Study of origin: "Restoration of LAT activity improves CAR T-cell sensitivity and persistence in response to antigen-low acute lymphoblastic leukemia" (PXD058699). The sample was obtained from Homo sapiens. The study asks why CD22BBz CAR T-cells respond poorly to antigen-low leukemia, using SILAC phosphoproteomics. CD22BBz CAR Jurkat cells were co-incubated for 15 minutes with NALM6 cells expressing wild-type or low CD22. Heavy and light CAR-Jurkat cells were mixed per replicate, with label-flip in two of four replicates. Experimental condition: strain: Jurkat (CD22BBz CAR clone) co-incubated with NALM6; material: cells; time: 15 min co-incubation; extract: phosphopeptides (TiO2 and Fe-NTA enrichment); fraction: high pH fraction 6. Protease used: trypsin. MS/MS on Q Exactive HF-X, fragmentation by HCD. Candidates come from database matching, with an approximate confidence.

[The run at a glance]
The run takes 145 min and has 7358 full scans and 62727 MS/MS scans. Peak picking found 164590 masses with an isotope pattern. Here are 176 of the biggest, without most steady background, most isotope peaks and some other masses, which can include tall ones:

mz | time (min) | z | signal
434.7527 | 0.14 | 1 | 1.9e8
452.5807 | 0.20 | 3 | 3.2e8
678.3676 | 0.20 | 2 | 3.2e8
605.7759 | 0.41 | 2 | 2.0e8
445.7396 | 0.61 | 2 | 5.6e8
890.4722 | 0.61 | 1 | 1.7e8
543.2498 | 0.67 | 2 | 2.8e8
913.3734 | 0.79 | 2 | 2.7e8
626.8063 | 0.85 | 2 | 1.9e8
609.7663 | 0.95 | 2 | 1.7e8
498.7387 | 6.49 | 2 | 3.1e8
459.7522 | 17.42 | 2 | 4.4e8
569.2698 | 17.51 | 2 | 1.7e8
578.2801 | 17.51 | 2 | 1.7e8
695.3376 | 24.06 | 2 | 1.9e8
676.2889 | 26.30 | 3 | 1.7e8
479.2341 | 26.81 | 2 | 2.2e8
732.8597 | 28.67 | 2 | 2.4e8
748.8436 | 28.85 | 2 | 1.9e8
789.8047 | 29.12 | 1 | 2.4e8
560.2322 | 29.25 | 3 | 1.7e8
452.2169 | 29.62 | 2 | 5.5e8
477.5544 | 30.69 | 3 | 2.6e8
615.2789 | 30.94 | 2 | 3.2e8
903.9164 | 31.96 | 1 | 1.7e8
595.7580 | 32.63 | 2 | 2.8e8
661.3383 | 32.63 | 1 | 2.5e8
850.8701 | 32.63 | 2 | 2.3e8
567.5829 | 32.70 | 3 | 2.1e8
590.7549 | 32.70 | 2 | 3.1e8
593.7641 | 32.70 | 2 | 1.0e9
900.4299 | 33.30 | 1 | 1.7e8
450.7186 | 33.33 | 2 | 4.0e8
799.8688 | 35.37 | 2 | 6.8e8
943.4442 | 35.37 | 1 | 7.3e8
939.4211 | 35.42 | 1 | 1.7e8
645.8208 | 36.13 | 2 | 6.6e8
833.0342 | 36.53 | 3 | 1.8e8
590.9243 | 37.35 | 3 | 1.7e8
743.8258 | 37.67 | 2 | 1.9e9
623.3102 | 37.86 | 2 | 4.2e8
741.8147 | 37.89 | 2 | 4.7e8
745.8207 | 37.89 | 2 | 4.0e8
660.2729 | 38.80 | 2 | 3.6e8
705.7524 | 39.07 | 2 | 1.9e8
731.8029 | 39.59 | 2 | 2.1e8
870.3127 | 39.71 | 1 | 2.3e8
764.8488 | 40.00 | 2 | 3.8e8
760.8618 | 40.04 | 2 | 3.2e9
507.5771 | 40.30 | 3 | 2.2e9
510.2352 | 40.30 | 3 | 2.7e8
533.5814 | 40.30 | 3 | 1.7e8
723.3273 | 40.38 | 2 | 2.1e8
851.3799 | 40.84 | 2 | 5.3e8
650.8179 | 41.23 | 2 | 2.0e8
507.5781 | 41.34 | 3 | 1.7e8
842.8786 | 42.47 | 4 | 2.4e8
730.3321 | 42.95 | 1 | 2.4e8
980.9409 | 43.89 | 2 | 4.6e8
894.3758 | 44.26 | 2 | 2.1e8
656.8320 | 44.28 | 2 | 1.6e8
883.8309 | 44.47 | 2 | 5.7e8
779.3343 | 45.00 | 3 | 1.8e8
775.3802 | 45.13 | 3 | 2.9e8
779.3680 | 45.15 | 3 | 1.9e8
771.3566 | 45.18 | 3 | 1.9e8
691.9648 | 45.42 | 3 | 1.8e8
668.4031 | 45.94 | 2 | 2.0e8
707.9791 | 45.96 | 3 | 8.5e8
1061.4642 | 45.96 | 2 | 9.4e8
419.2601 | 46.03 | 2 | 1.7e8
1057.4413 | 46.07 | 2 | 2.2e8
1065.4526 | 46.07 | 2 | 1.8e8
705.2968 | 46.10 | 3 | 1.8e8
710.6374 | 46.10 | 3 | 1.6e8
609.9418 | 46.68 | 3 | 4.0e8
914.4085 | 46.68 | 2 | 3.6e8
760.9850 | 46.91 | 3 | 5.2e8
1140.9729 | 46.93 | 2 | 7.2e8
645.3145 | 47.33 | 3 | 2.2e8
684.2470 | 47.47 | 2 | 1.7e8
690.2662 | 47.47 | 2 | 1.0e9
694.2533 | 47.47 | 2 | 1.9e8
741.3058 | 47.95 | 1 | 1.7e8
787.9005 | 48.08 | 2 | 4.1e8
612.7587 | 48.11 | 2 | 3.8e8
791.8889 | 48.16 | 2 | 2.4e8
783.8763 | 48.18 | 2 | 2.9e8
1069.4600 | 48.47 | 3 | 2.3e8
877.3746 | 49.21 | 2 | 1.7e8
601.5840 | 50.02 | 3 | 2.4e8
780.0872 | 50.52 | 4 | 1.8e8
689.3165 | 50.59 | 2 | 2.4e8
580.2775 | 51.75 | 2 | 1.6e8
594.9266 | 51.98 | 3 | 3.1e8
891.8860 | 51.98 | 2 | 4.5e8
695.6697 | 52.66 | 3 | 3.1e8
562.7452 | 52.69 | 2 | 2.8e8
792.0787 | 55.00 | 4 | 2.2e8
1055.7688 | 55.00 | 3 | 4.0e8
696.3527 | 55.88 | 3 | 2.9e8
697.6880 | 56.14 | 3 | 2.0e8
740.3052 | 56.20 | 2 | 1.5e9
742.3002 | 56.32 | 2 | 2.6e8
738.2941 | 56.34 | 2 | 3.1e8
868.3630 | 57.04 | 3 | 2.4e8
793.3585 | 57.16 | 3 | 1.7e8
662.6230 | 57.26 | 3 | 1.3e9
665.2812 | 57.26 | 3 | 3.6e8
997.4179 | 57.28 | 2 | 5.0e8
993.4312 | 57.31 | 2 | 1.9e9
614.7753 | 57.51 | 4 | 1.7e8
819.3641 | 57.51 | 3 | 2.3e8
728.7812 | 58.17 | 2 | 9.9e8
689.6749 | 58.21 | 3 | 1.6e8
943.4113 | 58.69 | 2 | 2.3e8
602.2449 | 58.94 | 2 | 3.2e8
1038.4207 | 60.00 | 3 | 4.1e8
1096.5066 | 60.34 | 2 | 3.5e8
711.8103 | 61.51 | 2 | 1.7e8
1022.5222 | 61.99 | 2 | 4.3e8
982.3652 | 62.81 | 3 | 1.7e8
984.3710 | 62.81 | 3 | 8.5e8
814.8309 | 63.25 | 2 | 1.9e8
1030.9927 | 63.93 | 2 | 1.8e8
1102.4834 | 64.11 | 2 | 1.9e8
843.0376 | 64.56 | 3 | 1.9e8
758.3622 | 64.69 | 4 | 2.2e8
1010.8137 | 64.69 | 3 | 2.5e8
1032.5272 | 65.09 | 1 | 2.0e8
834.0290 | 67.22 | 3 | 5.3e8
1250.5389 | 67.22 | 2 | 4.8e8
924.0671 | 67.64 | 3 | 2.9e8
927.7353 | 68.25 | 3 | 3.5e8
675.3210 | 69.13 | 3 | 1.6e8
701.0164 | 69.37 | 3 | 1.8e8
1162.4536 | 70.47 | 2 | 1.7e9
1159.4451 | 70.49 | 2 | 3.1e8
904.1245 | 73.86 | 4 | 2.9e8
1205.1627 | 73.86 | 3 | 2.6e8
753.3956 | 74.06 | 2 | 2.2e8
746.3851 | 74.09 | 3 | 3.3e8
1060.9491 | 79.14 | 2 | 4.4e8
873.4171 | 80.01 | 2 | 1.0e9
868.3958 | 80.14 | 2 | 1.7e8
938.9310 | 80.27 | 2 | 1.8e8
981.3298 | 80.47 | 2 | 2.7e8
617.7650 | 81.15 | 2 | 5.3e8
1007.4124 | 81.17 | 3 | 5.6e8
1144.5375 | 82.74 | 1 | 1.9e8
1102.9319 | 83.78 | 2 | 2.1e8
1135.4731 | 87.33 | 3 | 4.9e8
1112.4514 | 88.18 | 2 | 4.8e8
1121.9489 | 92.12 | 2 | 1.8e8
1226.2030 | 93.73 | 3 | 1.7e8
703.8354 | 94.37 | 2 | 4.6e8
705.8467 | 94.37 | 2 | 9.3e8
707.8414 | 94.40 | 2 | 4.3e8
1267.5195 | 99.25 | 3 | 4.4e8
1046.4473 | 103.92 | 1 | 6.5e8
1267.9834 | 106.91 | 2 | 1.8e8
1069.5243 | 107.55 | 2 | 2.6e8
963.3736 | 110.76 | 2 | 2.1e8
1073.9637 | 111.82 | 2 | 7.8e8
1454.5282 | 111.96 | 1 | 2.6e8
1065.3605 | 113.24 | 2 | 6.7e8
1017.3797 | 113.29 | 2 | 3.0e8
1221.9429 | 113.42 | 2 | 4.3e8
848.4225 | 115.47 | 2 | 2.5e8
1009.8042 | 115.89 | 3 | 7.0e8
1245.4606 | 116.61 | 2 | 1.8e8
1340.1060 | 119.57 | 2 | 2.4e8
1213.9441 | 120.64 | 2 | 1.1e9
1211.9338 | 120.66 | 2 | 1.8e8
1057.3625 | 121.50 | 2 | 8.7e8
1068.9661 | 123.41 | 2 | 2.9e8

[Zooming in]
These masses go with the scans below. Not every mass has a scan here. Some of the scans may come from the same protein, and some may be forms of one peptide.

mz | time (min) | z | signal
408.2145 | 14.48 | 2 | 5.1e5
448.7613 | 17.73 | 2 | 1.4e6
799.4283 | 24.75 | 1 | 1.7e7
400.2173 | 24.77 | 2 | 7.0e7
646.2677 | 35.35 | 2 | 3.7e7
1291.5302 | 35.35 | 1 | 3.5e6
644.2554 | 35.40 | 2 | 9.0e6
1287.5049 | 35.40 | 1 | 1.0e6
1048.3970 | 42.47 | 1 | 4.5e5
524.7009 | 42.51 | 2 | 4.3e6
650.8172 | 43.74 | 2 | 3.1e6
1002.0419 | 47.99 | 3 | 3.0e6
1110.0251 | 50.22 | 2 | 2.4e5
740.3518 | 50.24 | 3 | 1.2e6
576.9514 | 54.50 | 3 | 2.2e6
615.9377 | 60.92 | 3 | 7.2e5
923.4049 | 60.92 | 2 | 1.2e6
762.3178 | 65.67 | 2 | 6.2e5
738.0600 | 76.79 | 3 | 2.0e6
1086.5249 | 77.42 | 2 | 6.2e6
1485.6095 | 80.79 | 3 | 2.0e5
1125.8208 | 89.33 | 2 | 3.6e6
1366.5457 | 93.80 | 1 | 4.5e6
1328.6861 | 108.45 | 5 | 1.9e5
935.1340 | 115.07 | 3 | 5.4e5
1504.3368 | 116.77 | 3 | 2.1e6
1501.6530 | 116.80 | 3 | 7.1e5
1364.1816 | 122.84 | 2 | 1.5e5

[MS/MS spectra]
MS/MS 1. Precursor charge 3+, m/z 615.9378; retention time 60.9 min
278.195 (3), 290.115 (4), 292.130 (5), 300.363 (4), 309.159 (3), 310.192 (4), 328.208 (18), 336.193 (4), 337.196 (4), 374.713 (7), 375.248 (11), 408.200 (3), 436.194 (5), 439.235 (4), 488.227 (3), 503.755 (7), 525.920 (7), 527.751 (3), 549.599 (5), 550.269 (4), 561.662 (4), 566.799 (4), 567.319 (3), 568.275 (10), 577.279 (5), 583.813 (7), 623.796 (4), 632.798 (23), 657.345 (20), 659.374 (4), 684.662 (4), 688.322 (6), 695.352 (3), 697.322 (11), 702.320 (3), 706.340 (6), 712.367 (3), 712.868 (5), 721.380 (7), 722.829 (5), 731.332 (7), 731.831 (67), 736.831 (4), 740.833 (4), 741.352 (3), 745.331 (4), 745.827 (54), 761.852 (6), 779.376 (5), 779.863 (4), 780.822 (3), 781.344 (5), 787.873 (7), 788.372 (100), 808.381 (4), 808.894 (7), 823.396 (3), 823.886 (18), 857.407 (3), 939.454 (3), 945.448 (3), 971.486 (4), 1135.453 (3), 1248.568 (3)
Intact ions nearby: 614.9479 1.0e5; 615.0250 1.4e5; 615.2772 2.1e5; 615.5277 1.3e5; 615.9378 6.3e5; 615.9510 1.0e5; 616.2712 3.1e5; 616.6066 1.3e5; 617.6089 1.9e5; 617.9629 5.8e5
Putative peptide: TALS(ph)EEEEEER(+6)EFR(+6) [confident]
From: Midasin (MDN1, Q9NU22)
Identified fragments: y2 at 328.21 | y4 2+ at 310.19 | y5 2+ at 374.71 | y6 2+ at 439.24 | y7 2+ at 503.76 | y8 2+ at 568.28 | y9 2+ at 632.80 | y10 2+ at 697.32 | y11 2+ at 780.82 | y9-H2O 2+ at 623.80 | y10-H2O 2+ at 688.32 | y11-H3PO4 2+ at 731.83 | y12-H3PO4 2+ at 788.37 | y13-H3PO4 2+ at 823.89

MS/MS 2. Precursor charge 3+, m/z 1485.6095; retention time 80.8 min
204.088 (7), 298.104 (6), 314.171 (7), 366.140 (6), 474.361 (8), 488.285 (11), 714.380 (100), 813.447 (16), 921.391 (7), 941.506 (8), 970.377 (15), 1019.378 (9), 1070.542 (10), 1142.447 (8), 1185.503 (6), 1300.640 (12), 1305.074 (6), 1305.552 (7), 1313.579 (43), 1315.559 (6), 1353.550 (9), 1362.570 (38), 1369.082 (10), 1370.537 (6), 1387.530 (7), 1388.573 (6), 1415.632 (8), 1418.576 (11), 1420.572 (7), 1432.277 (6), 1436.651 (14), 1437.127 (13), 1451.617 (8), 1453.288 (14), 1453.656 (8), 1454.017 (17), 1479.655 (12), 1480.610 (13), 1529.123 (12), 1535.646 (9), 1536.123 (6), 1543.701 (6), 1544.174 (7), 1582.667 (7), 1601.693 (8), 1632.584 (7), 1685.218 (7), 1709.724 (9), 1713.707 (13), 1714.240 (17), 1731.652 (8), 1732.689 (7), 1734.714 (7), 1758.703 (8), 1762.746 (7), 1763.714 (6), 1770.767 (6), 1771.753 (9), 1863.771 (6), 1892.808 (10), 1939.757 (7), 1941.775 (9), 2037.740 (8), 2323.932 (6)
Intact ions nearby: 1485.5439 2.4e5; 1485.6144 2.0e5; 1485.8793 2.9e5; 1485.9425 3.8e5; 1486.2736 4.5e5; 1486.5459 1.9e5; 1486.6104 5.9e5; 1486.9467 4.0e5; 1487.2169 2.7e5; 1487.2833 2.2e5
Putative peptide: EADEEGGENGPADQGFQPQEEEEREDS(ph)DTEEQVPEALER [fairly confident]
From: Midasin (MDN1, Q9NU22)
Identified fragments: y4 at 488.29 | y6 at 714.38 | y7 at 813.45 | y8 at 941.51 | y9 at 1070.54 | y11 at 1300.64 | y13 at 1582.67 | y19 2+ at 1185.50 | y22 2+ at 1362.57 | y30 2+ at 1762.75 | y22-H3PO4 2+ at 1313.58 | y22-H2O 2+ at 1353.55 | y25-H3PO4 2+ at 1479.66 | y29-H3PO4 2+ at 1685.22 | y31-H3PO4 2+ at 1770.77 | b3-H2O at 298.10 | b19-NH3 at 1939.76 | b25-H2O 2+ at 1370.54 | internal-EAL at 314.17

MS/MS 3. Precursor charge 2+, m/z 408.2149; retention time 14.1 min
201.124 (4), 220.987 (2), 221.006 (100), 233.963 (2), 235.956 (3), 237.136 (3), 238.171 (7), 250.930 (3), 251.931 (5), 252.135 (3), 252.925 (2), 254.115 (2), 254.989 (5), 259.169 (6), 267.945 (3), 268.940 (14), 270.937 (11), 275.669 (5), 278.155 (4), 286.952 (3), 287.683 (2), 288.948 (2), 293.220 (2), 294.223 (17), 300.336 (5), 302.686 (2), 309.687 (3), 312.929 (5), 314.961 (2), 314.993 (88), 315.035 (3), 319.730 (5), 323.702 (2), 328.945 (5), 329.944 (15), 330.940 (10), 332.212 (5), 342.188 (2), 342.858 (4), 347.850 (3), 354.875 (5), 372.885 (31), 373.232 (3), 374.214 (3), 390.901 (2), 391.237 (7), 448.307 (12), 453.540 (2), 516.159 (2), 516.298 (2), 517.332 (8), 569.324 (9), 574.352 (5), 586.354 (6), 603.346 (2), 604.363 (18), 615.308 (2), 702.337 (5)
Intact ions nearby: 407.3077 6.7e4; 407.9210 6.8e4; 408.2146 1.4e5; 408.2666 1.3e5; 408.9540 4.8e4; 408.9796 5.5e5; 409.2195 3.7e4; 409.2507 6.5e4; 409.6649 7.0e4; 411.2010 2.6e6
Putative peptide: LSS(ph)PISK(+4) [tentative]; else LSS(ph)PLSK(+4) [doubtful]
The sequence fits with Ile and with Leu.
From: Midasin (MDN1, Q9NU22) (or a close relative), if the peptide is right
Identified fragments, assuming the first: y2 at 238.17 | y4 at 448.31 | y5 at 615.31 | y6 at 702.34 | b2 at 201.12 | y5-H3PO4 at 517.33 | y5-H3PO4 2+ at 259.17 | y6-H3PO4 at 604.36 | y6-H3PO4 2+ at 302.69

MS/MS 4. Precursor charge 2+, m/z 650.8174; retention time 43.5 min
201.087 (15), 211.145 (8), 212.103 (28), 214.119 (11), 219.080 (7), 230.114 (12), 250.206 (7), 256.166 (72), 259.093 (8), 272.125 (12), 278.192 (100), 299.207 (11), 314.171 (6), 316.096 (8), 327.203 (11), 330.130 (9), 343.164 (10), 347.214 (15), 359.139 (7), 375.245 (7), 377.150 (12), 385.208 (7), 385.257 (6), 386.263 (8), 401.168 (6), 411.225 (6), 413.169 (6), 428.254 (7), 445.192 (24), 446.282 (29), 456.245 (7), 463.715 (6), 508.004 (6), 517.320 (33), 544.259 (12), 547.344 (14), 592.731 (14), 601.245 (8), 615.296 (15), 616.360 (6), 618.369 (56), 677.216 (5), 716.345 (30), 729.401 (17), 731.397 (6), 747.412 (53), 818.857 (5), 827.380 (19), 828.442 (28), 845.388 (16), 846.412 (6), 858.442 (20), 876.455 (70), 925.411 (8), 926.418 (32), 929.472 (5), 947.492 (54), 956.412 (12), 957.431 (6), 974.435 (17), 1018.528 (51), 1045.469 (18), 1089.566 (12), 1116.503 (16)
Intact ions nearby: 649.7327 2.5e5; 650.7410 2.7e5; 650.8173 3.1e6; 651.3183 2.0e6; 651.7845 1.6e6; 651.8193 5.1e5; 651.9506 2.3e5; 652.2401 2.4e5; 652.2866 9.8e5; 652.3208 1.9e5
Putative peptide: LAAAEETAVS(ph)PR(+6) [confident]
From: Protein PAXX (PAXX, Q9BUH6)
Identified fragments: y2 at 278.19 | y3 at 445.19 | y4 at 544.26 | y5 at 615.30 | y6 at 716.35 | y7 at 845.39 | y8 at 974.44 | y9 at 1045.47 | y10 at 1116.50 | b3 at 256.17 | b4 at 327.20 | b5 at 456.25 | y3-H3PO4 at 347.21 | y4-H3PO4 at 446.28 | y5-H3PO4 at 517.32 | y6-H3PO4 at 618.37 | y7-H3PO4 at 747.41 | y7-H2O at 827.38 | y8-H3PO4 at 876.46 | y8-H2O at 956.41 | y9-H3PO4 at 947.49 | y10-H3PO4 at 1018.53 | y11-H3PO4 at 1089.57 | a4 at 299.21 | a5 at 428.25 | internal-AE at 201.09 | internal-AAA at 214.12 | internal-EE at 259.09 | internal-AAE at 272.13 | internal-AEE at 330.13 | internal-AAAE at 343.16 | internal-AAEE at 401.17

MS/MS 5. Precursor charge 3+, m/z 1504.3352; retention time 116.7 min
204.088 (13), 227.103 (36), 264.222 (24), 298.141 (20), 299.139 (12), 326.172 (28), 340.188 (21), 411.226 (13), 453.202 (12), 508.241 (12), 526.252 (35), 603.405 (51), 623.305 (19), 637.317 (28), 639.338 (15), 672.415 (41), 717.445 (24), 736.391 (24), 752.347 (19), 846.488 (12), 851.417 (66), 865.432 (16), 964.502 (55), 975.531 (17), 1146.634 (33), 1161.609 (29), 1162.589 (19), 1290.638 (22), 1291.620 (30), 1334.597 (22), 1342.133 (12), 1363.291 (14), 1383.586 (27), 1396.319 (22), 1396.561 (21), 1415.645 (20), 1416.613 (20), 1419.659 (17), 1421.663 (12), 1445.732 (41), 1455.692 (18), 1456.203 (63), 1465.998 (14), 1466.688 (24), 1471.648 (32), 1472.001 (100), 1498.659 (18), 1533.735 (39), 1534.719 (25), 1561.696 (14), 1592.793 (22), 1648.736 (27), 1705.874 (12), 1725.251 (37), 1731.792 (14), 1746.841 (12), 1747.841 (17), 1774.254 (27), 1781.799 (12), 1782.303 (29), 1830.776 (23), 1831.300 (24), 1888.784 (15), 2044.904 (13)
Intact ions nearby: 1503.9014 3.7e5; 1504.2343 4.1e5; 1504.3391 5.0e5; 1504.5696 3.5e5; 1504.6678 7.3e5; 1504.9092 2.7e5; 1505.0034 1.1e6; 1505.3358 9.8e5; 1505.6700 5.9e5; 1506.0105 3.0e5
Putative peptide: VPEPEALDLPDDLNLDS(ph)EDK(+4)NGGEDTDNEEGEEENPLEIK(+4) [tentative]; else VPEPEALDLPDDLNLDSEDK(+4)NGGEDT(ph)DNEEGEEENPLEIK(+4) [doubtful]
Same sequence; the site is what is uncertain.
From: Midasin (MDN1, Q9NU22)
Identified fragments, assuming the first: y2 at 264.22 | y5 at 603.41 | y6 at 717.45 | y7 at 846.49 | y8 at 975.53 | y10 at 1161.61 | y11 at 1290.64 | y12 at 1419.66 | y13 at 1533.74 | y14 at 1648.74 | y31 2+ at 1774.25 | y32 2+ at 1830.78 | y36 2+ at 2044.90 | b3 at 326.17 | b6 at 623.31 | b7 at 736.39 | b8 at 851.42 | b9 at 964.50 | b12 at 1291.62 | b16 at 1746.84 | y11-NH3 2+ at 637.32 | y15-H2O at 1731.79 | y28-H3PO4 2+ at 1561.70 | y31-H3PO4 2+ at 1725.25 | y32-H3PO4 2+ at 1781.80 | b34-H2O 2+ at 1888.78 | prec-H3PO4 3+ at 1471.65 | prec-NH3 3+ at 1498.66 | internal-PE at 227.10 | internal-PEA at 298.14 | internal-PLE at 340.19 | internal-PEAL at 411.23 | internal-PEPE at 453.20 | internal-PEALD at 526.25 | internal-PEALDL at 639.34 | b16 iso1 at 1747.84 | y32-H3PO4 2+ iso1 at 1782.30

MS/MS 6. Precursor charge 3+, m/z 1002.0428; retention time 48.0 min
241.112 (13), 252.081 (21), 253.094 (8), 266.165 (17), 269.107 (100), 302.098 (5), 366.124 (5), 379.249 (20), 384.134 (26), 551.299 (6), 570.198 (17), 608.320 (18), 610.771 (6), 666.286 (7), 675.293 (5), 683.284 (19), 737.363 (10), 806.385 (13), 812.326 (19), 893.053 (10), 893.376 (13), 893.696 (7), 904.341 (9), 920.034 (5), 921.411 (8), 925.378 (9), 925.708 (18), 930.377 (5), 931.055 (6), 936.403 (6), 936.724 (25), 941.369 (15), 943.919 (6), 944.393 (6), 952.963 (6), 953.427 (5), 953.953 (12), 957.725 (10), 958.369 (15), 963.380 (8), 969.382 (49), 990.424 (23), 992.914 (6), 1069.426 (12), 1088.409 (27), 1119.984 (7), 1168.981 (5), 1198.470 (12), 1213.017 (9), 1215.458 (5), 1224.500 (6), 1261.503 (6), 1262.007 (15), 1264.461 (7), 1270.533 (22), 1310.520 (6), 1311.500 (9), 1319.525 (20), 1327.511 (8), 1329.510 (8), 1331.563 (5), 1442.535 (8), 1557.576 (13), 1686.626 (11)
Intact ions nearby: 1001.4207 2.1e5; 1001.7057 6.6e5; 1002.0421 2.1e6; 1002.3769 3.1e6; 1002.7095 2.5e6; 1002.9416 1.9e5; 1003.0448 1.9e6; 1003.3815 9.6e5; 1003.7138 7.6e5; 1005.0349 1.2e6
Putative peptide: MHDGELEEQEEDDEK(+4)S(ph)DS(ph)EGGDLDK(+4) [confident]
From: Midasin (MDN1, Q9NU22)
Identified fragments: y2 at 266.17 | y3 at 379.25 | y5 at 551.30 | y6 at 608.32 | y7 at 737.36 | b2 at 269.11 | b3 at 384.13 | b5 at 570.20 | b6 at 683.28 | b7 at 812.33 | b8 at 941.37 | b9 at 1069.43 | b10 at 1198.47 | b11 at 1327.51 | b12 at 1442.54 | b13 at 1557.58 | y8-H3PO4 at 806.39 | y9-H3PO4 at 921.41 | y10-H3PO4 at 1088.41 | y11-H3PO4 2+ at 610.77 | y12-H3PO4 2+ at 675.29 | y20-H3PO4 2+ at 1168.98 | y22-H3PO4 2+ at 1262.01 | y23-H3PO4 2+ at 1319.53 | b3-H2O at 366.12 | a2 at 241.11 | prec-H3PO4 3+ at 969.38 | internal-HD at 253.09 | internal-DGE at 302.10

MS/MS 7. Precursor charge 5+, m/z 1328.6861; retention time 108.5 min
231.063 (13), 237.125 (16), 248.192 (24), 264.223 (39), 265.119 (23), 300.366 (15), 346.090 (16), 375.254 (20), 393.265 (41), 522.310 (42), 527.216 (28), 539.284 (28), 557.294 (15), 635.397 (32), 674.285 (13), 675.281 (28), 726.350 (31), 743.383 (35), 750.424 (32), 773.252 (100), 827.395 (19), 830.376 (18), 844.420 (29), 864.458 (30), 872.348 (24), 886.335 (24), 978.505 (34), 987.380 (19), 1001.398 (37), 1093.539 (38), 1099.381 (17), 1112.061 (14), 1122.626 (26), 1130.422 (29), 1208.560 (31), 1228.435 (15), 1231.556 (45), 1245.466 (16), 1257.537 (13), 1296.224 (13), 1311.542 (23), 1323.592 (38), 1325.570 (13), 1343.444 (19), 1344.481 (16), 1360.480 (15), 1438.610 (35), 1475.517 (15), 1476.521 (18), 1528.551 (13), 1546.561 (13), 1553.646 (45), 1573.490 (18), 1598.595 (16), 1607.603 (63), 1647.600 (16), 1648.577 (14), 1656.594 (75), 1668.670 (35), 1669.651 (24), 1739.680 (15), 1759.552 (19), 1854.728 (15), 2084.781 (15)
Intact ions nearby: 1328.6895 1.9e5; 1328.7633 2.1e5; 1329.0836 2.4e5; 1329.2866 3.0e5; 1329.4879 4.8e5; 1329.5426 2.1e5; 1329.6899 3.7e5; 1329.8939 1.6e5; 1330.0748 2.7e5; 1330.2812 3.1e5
Putative peptide: none found

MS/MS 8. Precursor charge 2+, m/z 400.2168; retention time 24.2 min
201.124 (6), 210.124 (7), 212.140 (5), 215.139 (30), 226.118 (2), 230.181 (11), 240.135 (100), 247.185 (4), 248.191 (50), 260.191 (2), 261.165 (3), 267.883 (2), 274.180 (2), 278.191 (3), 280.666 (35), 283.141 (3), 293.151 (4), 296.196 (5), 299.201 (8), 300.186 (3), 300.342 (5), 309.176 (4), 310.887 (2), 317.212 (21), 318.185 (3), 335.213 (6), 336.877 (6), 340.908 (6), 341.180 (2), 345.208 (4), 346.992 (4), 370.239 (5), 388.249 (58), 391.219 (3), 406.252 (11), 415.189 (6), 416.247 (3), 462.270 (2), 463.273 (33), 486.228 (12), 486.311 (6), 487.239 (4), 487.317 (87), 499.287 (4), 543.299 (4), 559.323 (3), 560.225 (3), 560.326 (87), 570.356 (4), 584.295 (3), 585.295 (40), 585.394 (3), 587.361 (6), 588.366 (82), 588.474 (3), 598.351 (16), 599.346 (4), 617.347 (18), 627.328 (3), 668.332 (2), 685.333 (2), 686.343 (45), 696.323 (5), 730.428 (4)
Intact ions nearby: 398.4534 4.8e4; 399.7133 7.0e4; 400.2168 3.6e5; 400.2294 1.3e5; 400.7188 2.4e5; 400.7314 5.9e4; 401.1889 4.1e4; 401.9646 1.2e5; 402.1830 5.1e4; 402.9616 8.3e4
Putative peptide: LTVAS(ph)PK(+4) [confident]
From: Ankyrin repeat domain-containing protein 17 (ANKRD17, O75179)
Identified fragments: y2 at 248.19 | y3 at 415.19 | y4 at 486.23 | y5 at 585.30 | y5 2+ at 293.15 | y6 at 686.34 | b2 at 215.14 | y2-H2O at 230.18 | y3-H3PO4 at 317.21 | y4-H3PO4 at 388.25 | y5-H3PO4 at 487.32 | y6-H3PO4 at 588.37 | y6-H2O at 668.33 | b3-H2O at 296.20 | internal-TV at 201.12

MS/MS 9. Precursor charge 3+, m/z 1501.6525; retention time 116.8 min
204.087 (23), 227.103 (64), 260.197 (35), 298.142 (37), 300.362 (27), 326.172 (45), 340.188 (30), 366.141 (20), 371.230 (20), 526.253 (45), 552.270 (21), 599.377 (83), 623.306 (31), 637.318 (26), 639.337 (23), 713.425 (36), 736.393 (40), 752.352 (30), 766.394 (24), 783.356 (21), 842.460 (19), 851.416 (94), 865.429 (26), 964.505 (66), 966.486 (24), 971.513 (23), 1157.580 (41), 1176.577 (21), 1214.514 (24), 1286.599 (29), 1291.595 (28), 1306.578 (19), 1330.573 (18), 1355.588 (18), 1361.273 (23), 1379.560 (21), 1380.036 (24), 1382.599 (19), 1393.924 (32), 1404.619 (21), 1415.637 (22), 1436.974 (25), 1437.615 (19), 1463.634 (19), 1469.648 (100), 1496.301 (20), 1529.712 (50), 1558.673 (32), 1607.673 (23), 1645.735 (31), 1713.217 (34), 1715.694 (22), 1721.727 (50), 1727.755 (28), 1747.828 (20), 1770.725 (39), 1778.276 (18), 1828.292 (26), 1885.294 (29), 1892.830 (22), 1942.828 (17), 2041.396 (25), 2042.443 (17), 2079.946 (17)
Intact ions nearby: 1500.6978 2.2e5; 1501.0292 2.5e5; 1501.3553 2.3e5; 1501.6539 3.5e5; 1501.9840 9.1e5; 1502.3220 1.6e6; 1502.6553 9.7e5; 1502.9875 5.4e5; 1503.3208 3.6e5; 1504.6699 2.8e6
Putative peptide: VPEPEALDLPDDLNLDS(ph)EDKNGGEDTDNEEGEEENPLEIK [tentative]; else VPEPEALDLPDDLNLDSEDKNGGEDT(ph)DNEEGEEENPLEIK [doubtful]
Same sequence; the site is what is uncertain.
From: Midasin (MDN1, Q9NU22)
Identified fragments, assuming the first: y2 at 260.20 | y5 at 599.38 | y6 at 713.43 | y7 at 842.46 | y8 at 971.51 | y10 at 1157.58 | y11 at 1286.60 | y12 at 1415.64 | y13 at 1529.71 | y30 2+ at 1721.73 | b3 at 326.17 | b5 at 552.27 | b6 at 623.31 | b7 at 736.39 | b8 at 851.42 | b9 at 964.51 | b11 at 1176.58 | b12 at 1291.60 | b25 2+ at 1379.56 | y3-H2O at 371.23 | y15-H2O at 1727.76 | b25-H3PO4 2+ at 1330.57 | internal-PE at 227.10 | internal-PEA at 298.14 | internal-PLE at 340.19 | internal-PEALD at 526.25 | internal-PEPEAL at 637.32 | internal-PEALDL at 639.34

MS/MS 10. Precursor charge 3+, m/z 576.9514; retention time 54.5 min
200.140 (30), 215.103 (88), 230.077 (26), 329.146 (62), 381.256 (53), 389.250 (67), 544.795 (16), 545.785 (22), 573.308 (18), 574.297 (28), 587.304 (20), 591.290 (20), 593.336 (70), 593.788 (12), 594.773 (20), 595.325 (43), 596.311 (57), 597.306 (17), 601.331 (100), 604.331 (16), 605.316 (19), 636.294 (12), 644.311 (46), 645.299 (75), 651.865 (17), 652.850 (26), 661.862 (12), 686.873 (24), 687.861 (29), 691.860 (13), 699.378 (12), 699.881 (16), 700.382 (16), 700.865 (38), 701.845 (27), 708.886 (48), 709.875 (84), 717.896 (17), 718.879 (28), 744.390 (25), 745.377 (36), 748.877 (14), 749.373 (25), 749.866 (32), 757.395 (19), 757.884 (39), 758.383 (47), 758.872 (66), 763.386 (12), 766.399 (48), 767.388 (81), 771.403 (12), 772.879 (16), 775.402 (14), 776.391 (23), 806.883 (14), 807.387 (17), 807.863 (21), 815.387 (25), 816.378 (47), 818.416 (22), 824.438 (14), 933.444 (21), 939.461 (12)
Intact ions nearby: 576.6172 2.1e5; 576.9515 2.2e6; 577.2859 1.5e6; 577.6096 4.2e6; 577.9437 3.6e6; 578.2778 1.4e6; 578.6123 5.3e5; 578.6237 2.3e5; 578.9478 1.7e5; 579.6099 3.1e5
Putative peptide: VDNLTYR(+6)TS(ph)PDSLR(+6) [fairly confident]; else VDNLTYR(+6)T(ph)SPDSLR(+6) [doubtful]
Same sequence; the site is what is uncertain.
From: Serine/arginine-rich splicing factor 8 (SRSF8, Q9BRL6)
Identified fragments, assuming the first: y3 at 381.26 | y5 at 593.34 | y9 2+ at 593.79 | y10 2+ at 644.31 | y13 2+ at 815.39 | b2 at 215.10 | b3 at 329.15 | y9-H3PO4 2+ at 544.80 | y10-H3PO4 2+ at 595.33 | y11-H3PO4 2+ at 651.87 | y12-H3PO4 2+ at 708.89 | y13-H3PO4 2+ at 766.40 | y13-NH3 2+ at 806.88 | y13-NH3 2+ iso1 at 807.39

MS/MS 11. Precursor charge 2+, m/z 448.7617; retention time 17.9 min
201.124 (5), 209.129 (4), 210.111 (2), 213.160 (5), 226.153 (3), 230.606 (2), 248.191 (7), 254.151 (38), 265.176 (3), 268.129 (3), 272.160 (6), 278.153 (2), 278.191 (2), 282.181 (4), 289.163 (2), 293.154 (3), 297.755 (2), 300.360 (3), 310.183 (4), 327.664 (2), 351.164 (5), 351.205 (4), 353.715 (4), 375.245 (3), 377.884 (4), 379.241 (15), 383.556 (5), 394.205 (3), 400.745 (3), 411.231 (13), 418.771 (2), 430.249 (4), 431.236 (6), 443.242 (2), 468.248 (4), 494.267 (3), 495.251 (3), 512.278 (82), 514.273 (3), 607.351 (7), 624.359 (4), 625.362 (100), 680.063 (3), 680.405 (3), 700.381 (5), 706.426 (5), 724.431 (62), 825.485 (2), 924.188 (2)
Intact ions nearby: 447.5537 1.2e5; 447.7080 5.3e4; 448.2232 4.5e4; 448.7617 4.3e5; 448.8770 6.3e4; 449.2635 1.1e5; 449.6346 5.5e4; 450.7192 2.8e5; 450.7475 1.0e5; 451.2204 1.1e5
Putative peptide: ATVLTTER(+6) [confident]
From: Pre-mRNA-processing factor 19 (PRPF19, Q9UMS4)
Identified fragments: y2 at 310.18 | y3 at 411.23 | y4 at 512.28 | y5 at 625.36 | y6 at 724.43 | y7 at 825.49 | b3 at 272.16 | y2-NH3 at 293.15 | y3-NH3 at 394.21 | y4-H2O at 494.27 | y4-NH3 at 495.25 | y5-H2O at 607.35 | y6-H2O at 706.43 | y6-H2O 2+ at 353.72 | b3-H2O at 254.15 | internal-TV at 201.12 | internal-VL at 213.16

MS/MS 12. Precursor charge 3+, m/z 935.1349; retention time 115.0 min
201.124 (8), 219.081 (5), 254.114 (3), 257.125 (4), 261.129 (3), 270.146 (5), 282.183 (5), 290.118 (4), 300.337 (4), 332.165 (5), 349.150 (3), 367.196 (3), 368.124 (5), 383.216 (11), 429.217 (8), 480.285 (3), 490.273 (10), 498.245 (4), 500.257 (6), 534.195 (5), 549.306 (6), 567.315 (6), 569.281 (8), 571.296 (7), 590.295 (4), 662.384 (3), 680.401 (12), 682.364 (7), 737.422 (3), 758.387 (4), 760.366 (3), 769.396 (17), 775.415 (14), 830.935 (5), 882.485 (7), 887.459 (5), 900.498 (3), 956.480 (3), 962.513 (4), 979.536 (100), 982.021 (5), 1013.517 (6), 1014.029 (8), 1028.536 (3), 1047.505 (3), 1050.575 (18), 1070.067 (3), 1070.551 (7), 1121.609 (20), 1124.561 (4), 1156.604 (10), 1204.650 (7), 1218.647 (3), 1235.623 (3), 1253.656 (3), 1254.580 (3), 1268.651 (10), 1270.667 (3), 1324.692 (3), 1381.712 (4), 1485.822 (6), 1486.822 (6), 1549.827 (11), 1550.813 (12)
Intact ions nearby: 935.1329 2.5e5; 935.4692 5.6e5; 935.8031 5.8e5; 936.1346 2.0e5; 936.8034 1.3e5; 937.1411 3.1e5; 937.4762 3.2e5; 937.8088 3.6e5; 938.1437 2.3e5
Putative peptide: SLS(ph)PSLLGYQQPALM(ox)AAPLSLADAHR [confident]
From: Nuclear factor of activated T-cells, cytoplasmic 2 (NFATC2, Q13469)
Identified fragments: y3 at 383.22 | y4 at 498.25 | y5 at 569.28 | y6 at 682.36 | y7 at 769.40 | y8 at 882.49 | y9 at 979.54 | y9 2+ at 490.27 | y10 at 1050.58 | y11 at 1121.61 | y12 at 1268.65 | y15 at 1549.83 | y15 2+ at 775.42 | y19 2+ at 1013.52 | y20 2+ at 1070.07 | y23 2+ at 1218.65 | b2 at 201.12 | b3 at 368.12 | b11 at 1254.58 | y9-NH3 at 962.51 | y12-CH4SO at 1204.65 | y15-CH4SO at 1485.82 | y16-NH3 2+ at 830.94 | b3-H3PO4 at 270.15 | b4-H3PO4 at 367.20 | b5-H2O at 534.20 | b6-H3PO4 at 567.32 | b7-H3PO4 at 680.40 | b7-H2O at 760.37 | b8-H3PO4 at 737.42 | b9-H3PO4 at 900.50 | b10-H3PO4 at 1028.54 | b11-H3PO4 at 1156.60 | b12-H3PO4 at 1253.66 | b13-H3PO4 at 1324.69 | internal-M(ox)A at 219.08 | internal-QQ at 257.13 | internal-LM(ox) at 261.13 | internal-PAL at 282.18 | internal-M(ox)AA at 290.12 | internal-ALM(ox) at 332.17 | internal-GYQ at 349.15 | internal-PALM(ox) at 429.22 | internal-PALM(ox)A at 500.26 | internal-PALM(ox)AA at 571.30 | y15-CH4SO iso1 at 1486.82

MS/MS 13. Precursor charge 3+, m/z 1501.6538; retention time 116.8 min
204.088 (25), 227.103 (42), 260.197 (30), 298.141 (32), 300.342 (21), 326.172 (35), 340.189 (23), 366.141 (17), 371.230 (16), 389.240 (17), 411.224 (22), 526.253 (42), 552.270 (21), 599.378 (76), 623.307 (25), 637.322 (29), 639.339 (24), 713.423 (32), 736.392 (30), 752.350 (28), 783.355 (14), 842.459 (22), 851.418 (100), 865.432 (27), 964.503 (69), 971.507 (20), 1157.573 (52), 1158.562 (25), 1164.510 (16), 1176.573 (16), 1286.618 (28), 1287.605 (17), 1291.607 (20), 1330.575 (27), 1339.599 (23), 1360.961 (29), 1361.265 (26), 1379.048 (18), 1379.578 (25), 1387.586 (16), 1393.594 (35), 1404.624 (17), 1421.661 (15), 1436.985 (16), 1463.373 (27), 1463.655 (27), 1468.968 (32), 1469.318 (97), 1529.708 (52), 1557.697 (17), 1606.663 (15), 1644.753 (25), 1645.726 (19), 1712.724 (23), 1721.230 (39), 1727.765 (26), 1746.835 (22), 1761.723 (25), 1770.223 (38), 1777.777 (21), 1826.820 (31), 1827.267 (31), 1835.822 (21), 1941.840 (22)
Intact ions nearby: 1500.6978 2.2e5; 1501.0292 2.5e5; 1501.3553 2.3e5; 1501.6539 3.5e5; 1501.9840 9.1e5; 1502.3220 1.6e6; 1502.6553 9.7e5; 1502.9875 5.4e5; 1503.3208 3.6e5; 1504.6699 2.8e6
Putative peptide: VPEPEALDLPDDLNLDSEDKNGGEDT(ph)DNEEGEEENPLEIK [leaning]; else VPEPEALDLPDDLNLDS(ph)EDKNGGEDTDNEEGEEENPLEIK [doubtful]
Same sequence; the site is what is uncertain.
From: Midasin (MDN1, Q9NU22)
Identified fragments, assuming the first: y2 at 260.20 | y3 at 389.24 | y5 at 599.38 | y6 at 713.42 | y7 at 842.46 | y8 at 971.51 | y10 at 1157.57 | y11 at 1286.62 | y13 at 1529.71 | y14 at 1644.75 | y24 2+ at 1379.05 | y28 2+ at 1606.66 | y31 2+ at 1770.22 | b3 at 326.17 | b5 at 552.27 | b6 at 623.31 | b7 at 736.39 | b8 at 851.42 | b9 at 964.50 | b11 at 1176.57 | b12 at 1291.61 | b16 at 1746.84 | b25 2+ at 1339.60 | y3-H2O at 371.23 | y15-H3PO4 at 1727.77 | y21-H3PO4 2+ at 1164.51 | y25-H3PO4 2+ at 1387.59 | y28-H3PO4 2+ at 1557.70 | y31-H3PO4 2+ at 1721.23 | y31-NH3 2+ at 1761.72 | y32-H3PO4 2+ at 1777.78 | b11-H2O at 1158.56 | internal-PE at 227.10 | internal-PEA at 298.14 | internal-PLE at 340.19 | internal-PEAL at 411.22 | internal-PEALD at 526.25 | internal-PEPEAL at 637.32 | internal-PEALDL at 639.34

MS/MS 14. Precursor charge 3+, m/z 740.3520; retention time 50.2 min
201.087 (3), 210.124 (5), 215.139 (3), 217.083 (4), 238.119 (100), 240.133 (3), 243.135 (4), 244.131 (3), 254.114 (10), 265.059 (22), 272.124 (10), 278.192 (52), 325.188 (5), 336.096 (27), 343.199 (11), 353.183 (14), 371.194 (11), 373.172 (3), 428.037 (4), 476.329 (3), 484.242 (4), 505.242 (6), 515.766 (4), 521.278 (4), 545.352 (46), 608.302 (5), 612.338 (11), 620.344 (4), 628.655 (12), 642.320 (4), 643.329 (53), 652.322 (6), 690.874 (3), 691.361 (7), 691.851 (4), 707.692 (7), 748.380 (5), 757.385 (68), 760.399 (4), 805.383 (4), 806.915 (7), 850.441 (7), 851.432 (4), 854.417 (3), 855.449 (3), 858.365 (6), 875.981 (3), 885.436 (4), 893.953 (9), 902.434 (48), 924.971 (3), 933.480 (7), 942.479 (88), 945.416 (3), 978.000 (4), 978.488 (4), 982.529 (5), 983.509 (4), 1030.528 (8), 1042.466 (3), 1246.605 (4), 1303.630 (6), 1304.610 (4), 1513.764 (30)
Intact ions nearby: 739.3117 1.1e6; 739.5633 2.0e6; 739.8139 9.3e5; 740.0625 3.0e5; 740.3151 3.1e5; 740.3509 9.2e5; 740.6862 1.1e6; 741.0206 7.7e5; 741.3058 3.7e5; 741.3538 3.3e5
Putative peptide: S(ph)PAPSSVPLGSEKPSNVSQDR [confident]
From: Ankyrin repeat domain-containing protein 17 (ANKRD17, O75179)
Identified fragments: y4 at 505.24 | y7 at 805.38 | y8 at 902.43 | y9 at 1030.53 | y9 2+ at 515.77 | y11 at 1246.61 | y12 at 1303.63 | y12 2+ at 652.32 | y14 at 1513.76 | y14 2+ at 757.39 | y15 2+ at 806.92 | y16 2+ at 850.44 | y17 2+ at 893.95 | y18 2+ at 942.48 | y18 3+ at 628.66 | y19 2+ at 978.00 | b2 at 265.06 | b3 at 336.10 | y14-H2O 2+ at 748.38 | y17-NH3 2+ at 885.44 | y18-H2O 2+ at 933.48 | b3-H3PO4 at 238.12 | b7-H3PO4 at 608.30 | b11-H2O at 1042.47 | prec-H3PO4 3+ at 707.69 | internal-SE at 217.08 | internal-PSS-H2O at 254.11 | internal-PSS at 272.12 | internal-PAPS at 353.18 | internal-PSSV at 371.19 | internal-PLGSE at 484.24 | internal-PLGSEK at 612.34

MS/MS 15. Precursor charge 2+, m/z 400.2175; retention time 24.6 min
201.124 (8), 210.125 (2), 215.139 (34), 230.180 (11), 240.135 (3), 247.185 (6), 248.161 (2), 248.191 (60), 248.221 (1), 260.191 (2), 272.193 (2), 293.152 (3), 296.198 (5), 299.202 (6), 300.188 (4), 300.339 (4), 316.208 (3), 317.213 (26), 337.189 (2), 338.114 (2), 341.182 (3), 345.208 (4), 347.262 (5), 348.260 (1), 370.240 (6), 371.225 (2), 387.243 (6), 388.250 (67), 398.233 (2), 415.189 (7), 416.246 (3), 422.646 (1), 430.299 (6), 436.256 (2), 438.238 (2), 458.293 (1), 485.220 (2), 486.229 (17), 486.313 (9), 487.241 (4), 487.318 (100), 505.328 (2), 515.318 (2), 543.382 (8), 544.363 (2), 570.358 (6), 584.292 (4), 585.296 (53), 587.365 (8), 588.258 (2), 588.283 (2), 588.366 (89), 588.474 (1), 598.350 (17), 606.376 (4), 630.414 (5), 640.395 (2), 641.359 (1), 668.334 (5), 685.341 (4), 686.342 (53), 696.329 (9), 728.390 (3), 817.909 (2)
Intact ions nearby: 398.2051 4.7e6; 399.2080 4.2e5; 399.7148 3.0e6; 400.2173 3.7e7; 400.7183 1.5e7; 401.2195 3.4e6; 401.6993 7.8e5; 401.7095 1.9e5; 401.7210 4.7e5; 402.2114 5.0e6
The same precursor as scan 8 and at about the same time. Recurring here: scan 8's b2, y2, y3, y4, y5, y5 2+ and y6.
Putative peptide: LTVAS(ph)PK(+4) [confident]
From: Ankyrin repeat domain-containing protein 17 (ANKRD17, O75179)
Identified fragments: y2 at 248.19 | y3 at 415.19 | y4 at 486.23 | y5 at 585.30 | y5 2+ at 293.15 | y6 at 686.34 | b2 at 215.14 | y2-H2O at 230.18 | y3-H3PO4 at 317.21 | y4-H3PO4 at 388.25 | y5-H3PO4 at 487.32 | y6-H3PO4 at 588.37 | y6-H2O at 668.33 | b3-H2O at 296.20 | internal-TV at 201.12 | internal-VAS(ph) at 338.11

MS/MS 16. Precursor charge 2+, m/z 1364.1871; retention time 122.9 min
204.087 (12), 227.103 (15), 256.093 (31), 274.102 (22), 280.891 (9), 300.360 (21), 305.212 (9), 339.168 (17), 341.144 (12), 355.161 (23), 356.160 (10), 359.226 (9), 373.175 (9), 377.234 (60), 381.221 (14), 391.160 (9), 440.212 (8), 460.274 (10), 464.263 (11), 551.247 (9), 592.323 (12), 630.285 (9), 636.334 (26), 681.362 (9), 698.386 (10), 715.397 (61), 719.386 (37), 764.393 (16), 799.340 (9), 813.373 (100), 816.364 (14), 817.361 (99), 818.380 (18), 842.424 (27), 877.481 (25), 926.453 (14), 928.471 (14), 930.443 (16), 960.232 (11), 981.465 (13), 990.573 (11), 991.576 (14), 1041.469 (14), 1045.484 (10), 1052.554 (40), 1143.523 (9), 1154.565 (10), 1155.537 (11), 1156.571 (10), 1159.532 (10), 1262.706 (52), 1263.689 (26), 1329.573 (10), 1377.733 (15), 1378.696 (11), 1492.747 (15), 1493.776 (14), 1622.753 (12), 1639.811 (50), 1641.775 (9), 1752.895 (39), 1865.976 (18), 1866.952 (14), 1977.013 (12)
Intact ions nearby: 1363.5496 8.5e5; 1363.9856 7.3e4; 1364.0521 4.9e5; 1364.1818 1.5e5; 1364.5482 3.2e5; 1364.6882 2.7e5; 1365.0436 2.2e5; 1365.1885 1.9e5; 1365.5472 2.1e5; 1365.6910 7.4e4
Putative peptide: IT(ph)PENVQIIFDDPLPISYSQPEK(+4) [fairly confident]
From: Ankyrin repeat domain-containing protein 17 (ANKRD17, O75179)
Identified fragments: y3 at 377.23 | y5 at 592.32 | y7 at 842.42 | y9 at 1052.55 | y11 at 1262.71 | y12 at 1377.73 | y13 at 1492.75 | y14 at 1639.81 | y15 at 1752.90 | y16 at 1865.98 | y3-H2O at 359.23 | y17-NH3 at 1977.01 | b6-H3PO4 at 636.33 | b7-H3PO4 at 764.39 | b8-H3PO4 at 877.48 | b9-H3PO4 at 990.57 | internal-PEN at 341.14 | internal-QPE at 355.16 | internal-PENV at 440.21 | b9-H3PO4 iso1 at 991.58

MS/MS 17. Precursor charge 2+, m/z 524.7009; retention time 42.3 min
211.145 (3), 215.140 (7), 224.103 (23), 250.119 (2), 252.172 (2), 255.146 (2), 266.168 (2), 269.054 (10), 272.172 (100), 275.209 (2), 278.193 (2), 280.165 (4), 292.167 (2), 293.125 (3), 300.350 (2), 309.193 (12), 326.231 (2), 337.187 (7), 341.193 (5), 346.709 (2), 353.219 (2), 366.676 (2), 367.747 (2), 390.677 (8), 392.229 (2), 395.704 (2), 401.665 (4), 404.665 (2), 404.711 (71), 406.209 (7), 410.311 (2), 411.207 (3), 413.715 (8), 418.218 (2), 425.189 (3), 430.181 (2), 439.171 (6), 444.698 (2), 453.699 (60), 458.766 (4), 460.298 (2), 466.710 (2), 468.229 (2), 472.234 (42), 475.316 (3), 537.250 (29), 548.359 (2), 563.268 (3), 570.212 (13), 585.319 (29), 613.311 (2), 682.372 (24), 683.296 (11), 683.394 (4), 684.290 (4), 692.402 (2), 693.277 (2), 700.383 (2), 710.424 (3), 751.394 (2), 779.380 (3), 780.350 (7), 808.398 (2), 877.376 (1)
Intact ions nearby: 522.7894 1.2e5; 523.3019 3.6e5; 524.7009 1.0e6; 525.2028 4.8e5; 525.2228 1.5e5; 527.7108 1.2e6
Putative peptide: TS(ph)PIMS(ph)PR [fairly confident]
From: Nuclear factor of activated T-cells, cytoplasmic 2 (NFATC2, Q13469)
Identified fragments: y2 at 272.17 | y3 at 439.17 | y4 at 570.21 | y5 at 683.30 | y6 at 780.35 | y6 2+ at 390.68 | b2 at 269.05 | y2-NH3 at 255.15 | y3-H3PO4 at 341.19 | y4-H3PO4 at 472.23 | y5-H3PO4 at 585.32 | y6-H3PO4 at 682.37 | y7-H3PO4 2+ at 425.19 | internal-PI at 211.15

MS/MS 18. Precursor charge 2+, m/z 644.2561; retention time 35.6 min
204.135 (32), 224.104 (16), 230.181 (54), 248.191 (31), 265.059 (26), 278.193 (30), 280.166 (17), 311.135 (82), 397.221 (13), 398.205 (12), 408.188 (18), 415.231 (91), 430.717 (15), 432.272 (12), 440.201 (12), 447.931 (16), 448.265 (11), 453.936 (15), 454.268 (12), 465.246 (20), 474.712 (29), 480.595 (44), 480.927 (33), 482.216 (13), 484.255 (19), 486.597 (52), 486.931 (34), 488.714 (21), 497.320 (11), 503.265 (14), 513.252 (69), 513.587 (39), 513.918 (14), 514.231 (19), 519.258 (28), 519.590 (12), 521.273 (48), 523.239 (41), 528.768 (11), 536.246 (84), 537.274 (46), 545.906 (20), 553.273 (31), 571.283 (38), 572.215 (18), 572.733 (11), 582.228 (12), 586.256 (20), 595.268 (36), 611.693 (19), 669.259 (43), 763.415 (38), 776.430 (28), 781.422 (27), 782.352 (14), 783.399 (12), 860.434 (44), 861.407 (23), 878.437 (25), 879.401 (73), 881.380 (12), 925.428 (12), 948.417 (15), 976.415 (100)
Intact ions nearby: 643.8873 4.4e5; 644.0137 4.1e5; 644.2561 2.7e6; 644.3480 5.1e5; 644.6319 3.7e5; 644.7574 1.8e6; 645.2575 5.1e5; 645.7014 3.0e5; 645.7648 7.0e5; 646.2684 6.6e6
Putative peptide: SGPS(ph)PLSS(ph)PNGK [confident]
From: Ankyrin repeat domain-containing protein 17 (ANKRD17, O75179)
Identified fragments: y2 at 204.14 | y4 at 415.23 | y5 at 582.23 | y6 at 669.26 | y7 at 782.35 | y8 at 879.40 | y8 2+ at 440.20 | y4-H2O at 397.22 | y4-NH3 at 398.21 | y5-H3PO4 at 484.26 | y6-H3PO4 at 571.28 | y8-H3PO4 at 781.42 | y9-H3PO4 at 948.42 | y9-H3PO4 2+ at 474.71 | y10-H3PO4 2+ at 523.24 | b3-H2O at 224.10 | b4-H3PO4 at 311.14 | b5-H3PO4 at 408.19 | b6-H3PO4 at 521.27 | prec-H3PO4 2+ at 595.27

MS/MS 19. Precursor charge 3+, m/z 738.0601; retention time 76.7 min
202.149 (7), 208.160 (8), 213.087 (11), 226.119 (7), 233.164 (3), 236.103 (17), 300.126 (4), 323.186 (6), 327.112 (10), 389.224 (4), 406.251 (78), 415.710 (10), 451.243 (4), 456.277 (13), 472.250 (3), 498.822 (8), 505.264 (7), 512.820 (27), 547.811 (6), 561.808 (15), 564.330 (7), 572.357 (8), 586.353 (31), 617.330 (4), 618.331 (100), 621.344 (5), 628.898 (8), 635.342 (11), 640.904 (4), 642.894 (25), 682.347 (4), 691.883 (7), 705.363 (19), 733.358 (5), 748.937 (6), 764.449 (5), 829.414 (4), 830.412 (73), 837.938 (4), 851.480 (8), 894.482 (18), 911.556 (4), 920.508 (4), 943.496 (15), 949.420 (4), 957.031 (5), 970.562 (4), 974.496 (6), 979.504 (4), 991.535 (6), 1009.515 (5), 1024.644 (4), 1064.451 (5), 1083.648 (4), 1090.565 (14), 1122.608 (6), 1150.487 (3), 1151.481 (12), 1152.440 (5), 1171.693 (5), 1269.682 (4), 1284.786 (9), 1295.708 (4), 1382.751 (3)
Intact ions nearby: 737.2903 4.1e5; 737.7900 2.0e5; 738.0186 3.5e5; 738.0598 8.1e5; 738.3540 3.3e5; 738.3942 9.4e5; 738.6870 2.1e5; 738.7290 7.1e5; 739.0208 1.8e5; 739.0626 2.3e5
Putative peptide: K(+4)S(ph)PR(+6)PAGPQLFLPDPDPQR(+6) [confident]
From: Protein PAXX (PAXX, Q9BUH6)
Identified fragments: y3 at 406.25 | y5 at 618.33 | y6 at 733.36 | y7 at 830.41 | y7 2+ at 415.71 | y8 at 943.50 | y8 2+ at 472.25 | y9 at 1090.57 | y17 2+ at 957.03 | b2 at 300.13 | b9 at 1009.52 | b9 2+ at 505.26 | b10 at 1122.61 | b10 2+ at 561.81 | b11 at 1269.68 | b11 2+ at 635.34 | b12 at 1382.75 | b12 2+ at 691.88 | y3-NH3 at 389.22 | y18-H3PO4 2+ at 991.54 | b2-H3PO4 at 202.15 | b9-H3PO4 2+ at 456.28 | b10-H3PO4 2+ at 512.82 | b11-H3PO4 at 1171.69 | b11-H3PO4 2+ at 586.35 | b12-H3PO4 at 1284.79 | b12-H3PO4 2+ at 642.89 | b14-H3PO4 2+ at 748.94 | b15-NH3 2+ at 837.94 | internal-PD at 213.09 | internal-PQ at 226.12

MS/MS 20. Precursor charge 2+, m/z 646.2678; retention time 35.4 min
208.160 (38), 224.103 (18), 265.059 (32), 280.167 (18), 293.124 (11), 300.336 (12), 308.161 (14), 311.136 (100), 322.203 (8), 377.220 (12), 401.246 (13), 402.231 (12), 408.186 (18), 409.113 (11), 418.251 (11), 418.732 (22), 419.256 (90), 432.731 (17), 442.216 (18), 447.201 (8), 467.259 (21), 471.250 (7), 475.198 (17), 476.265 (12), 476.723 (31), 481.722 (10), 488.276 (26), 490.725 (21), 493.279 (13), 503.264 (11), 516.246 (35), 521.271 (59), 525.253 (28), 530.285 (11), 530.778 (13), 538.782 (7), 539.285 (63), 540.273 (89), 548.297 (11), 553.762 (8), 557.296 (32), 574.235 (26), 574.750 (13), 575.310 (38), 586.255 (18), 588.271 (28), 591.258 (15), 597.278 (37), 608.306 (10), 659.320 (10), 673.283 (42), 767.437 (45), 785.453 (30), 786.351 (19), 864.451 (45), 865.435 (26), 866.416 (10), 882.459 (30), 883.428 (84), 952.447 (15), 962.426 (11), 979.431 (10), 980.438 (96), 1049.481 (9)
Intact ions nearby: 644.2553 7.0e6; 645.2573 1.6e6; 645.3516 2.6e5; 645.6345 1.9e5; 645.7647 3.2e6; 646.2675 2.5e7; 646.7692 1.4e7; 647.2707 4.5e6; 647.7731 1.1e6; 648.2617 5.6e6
Against scan 18, the neutral mass is about 4.02 Da heavier. Shifted by that mass: that scan's y2 to 208.16, y4 to 419.26, y5 to 586.26, y6 to 673.28, y8 to 883.43.
Putative peptide: SGPS(ph)PLSS(ph)PNGK(+4) [confident]
From: Ankyrin repeat domain-containing protein 17 (ANKRD17, O75179)
Identified fragments: y2 at 208.16 | y3 at 322.20 | y4 at 419.26 | y5 at 586.26 | y6 at 673.28 | y8 at 883.43 | y8 2+ at 442.22 | b4 at 409.11 | y4-H2O at 401.25 | y4-NH3 at 402.23 | y5-H3PO4 at 488.28 | y6-H3PO4 at 575.31 | y8-H3PO4 at 785.45 | y9-H3PO4 at 952.45 | y9-H3PO4 2+ at 476.72 | y10-H3PO4 2+ at 525.25 | y11-H3PO4 2+ at 553.76 | b3-H2O at 224.10 | b4-H3PO4 at 311.14 | b5-H3PO4 at 408.19 | b6-H3PO4 at 521.27 | b7-H3PO4 at 608.31 | prec-H3PO4 2+ at 597.28 | internal-PS(ph) at 265.06 | internal-PS(ph)PL at 475.20

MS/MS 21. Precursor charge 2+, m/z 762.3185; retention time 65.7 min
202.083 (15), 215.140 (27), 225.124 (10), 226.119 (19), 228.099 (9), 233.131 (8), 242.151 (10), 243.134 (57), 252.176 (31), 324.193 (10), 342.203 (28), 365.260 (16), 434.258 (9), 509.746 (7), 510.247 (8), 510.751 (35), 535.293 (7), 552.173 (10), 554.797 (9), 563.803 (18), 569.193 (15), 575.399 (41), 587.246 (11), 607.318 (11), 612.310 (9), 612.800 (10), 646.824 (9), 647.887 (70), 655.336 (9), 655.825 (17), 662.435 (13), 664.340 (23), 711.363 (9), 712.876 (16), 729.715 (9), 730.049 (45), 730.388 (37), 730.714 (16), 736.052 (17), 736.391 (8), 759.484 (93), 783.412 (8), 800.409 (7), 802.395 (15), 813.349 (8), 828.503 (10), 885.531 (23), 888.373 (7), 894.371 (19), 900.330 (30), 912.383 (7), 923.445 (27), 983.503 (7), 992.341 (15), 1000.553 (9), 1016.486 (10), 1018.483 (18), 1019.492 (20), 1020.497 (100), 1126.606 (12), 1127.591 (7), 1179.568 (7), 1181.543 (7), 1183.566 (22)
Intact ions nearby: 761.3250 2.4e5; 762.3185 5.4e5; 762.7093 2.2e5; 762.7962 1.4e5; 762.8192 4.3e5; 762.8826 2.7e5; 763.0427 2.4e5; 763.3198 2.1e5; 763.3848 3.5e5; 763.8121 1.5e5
Putative peptide: NSGS(ph)DGS(ph)PSPLLAR(+6) [confident]
From: Nck-associated protein 5-like (NCKAP5L, Q9HCH0)
Identified fragments: y2 at 252.18 | y3 at 365.26 | y5 at 575.40 | y6 at 662.44 | y7 at 759.48 | y9 at 983.50 | b2 at 202.08 | y8-H3PO4 at 828.50 | y9-H3PO4 at 885.53 | y10-H3PO4 at 1000.55

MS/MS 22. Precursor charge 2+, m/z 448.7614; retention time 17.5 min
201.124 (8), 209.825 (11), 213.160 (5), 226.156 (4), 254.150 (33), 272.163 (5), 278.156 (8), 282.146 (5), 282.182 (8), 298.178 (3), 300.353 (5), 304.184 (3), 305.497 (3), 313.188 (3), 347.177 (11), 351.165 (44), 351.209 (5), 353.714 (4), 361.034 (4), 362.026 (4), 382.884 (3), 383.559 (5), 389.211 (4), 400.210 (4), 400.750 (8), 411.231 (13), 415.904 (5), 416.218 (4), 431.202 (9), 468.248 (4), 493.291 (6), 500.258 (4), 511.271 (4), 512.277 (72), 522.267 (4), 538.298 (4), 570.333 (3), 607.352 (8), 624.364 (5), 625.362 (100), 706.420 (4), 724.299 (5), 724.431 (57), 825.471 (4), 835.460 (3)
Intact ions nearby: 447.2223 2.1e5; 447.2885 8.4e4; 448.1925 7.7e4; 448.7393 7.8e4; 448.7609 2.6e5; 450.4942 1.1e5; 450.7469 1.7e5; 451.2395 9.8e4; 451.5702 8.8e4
The same precursor as scan 11 and at about the same time. Recurring here: scan 11's b3, y3, y4, y5, y6 and y7.
Putative peptide: ATVLTTER(+6) [confident]
From: Pre-mRNA-processing factor 19 (PRPF19, Q9UMS4)
Identified fragments: y3 at 411.23 | y4 at 512.28 | y5 at 625.36 | y5 2+ at 313.19 | y6 at 724.43 | y7 at 825.47 | b3 at 272.16 | y5-H2O at 607.35 | y5-H2O 2+ at 304.18 | y6-H2O at 706.42 | y6-H2O 2+ at 353.71 | b3-H2O at 254.15 | internal-TV at 201.12 | internal-VL at 213.16

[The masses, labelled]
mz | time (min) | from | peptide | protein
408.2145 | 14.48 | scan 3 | LSS(ph)PISK(+4) (uncertain) | MDN1 (or a close relative), if the peptide is right
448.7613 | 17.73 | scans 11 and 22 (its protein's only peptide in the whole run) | ATVLTTER(+6) | PRPF19 (rests on one peptide)
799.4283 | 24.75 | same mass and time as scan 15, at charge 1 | LTVAS(ph)PK(+4) | ANKRD17
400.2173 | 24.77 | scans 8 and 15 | LTVAS(ph)PK(+4) | ANKRD17
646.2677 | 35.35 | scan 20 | SGPS(ph)PLSS(ph)PNGK(+4) | ANKRD17
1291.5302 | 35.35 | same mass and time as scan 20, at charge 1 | SGPS(ph)PLSS(ph)PNGK(+4) | ANKRD17
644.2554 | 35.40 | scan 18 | SGPS(ph)PLSS(ph)PNGK | ANKRD17
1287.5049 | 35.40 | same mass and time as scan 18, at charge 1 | SGPS(ph)PLSS(ph)PNGK | ANKRD17
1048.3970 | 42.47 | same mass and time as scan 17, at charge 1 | TS(ph)PIMS(ph)PR | NFATC2
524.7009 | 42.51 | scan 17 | TS(ph)PIMS(ph)PR | NFATC2
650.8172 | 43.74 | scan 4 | LAAAEETAVS(ph)PR(+6) | PAXX
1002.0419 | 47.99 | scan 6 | MHDGELEEQEEDDEK(+4)S(ph)DS(ph)EGGDLDK(+4) | MDN1
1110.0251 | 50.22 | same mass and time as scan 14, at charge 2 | S(ph)PAPSSVPLGSEKPSNVSQDR | ANKRD17
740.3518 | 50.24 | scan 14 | S(ph)PAPSSVPLGSEKPSNVSQDR | ANKRD17
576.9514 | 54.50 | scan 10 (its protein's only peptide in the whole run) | VDNLTYR(+6)TS(ph)PDSLR(+6) (site uncertain) | SRSF8 (rests on one peptide)
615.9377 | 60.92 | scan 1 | TALS(ph)EEEEEER(+6)EFR(+6) | MDN1
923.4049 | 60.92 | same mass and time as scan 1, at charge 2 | TALS(ph)EEEEEER(+6)EFR(+6) | MDN1
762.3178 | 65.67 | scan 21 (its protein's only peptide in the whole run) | NSGS(ph)DGS(ph)PSPLLAR(+6) | NCKAP5L (rests on one peptide)
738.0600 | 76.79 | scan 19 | K(+4)S(ph)PR(+6)PAGPQLFLPDPDPQR(+6) | PAXX
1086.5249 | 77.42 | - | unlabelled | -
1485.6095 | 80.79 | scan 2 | EADEEGGENGPADQGFQPQEEEEREDS(ph)DTEEQVPEALER | MDN1
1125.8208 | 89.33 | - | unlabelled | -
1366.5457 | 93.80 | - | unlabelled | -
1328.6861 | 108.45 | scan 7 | unlabelled | -
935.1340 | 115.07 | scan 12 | SLS(ph)PSLLGYQQPALM(ox)AAPLSLADAHR | NFATC2
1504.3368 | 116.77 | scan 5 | VPEPEALDLPDDLNLDS(ph)EDK(+4)NGGEDTDNEEGEEENPLEIK(+4) (site uncertain) | MDN1
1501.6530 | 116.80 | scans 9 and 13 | VPEPEALDLPDDLNLDSEDKNGGEDT(ph)DNEEGEEENPLEIK (site uncertain) | MDN1
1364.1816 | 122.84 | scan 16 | IT(ph)PENVQIIFDDPLPISYSQPEK(+4) | ANKRD17

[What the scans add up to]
- Scans 1, 2, 5, 6, 9 and 13: 4 peptides of Midasin (MDN1, Q9NU22). These scans cover residues 3562-3575, 4737-4761, 4873-4912 and 4989-5027 of its 5596 residues. Scan 3 may belong here too.
- Scans 4 and 19: 2 peptides of Protein PAXX (PAXX, Q9BUH6). These scans cover residues 139-169 of its 204 residues.
- Scans 8, 14, 15, 16, 18 and 20: 4 peptides of Ankyrin repeat domain-containing protein 17 (ANKRD17, O75179). These scans cover residues 1576-1598, 1693-1711 and 2401-2421 of its 2603 residues.
- Scans 12 and 17: 2 peptides of Nuclear factor of activated T-cells, cytoplasmic 2 (NFATC2, Q13469). These scans cover residues 216-223 and 757-782 of its 925 residues.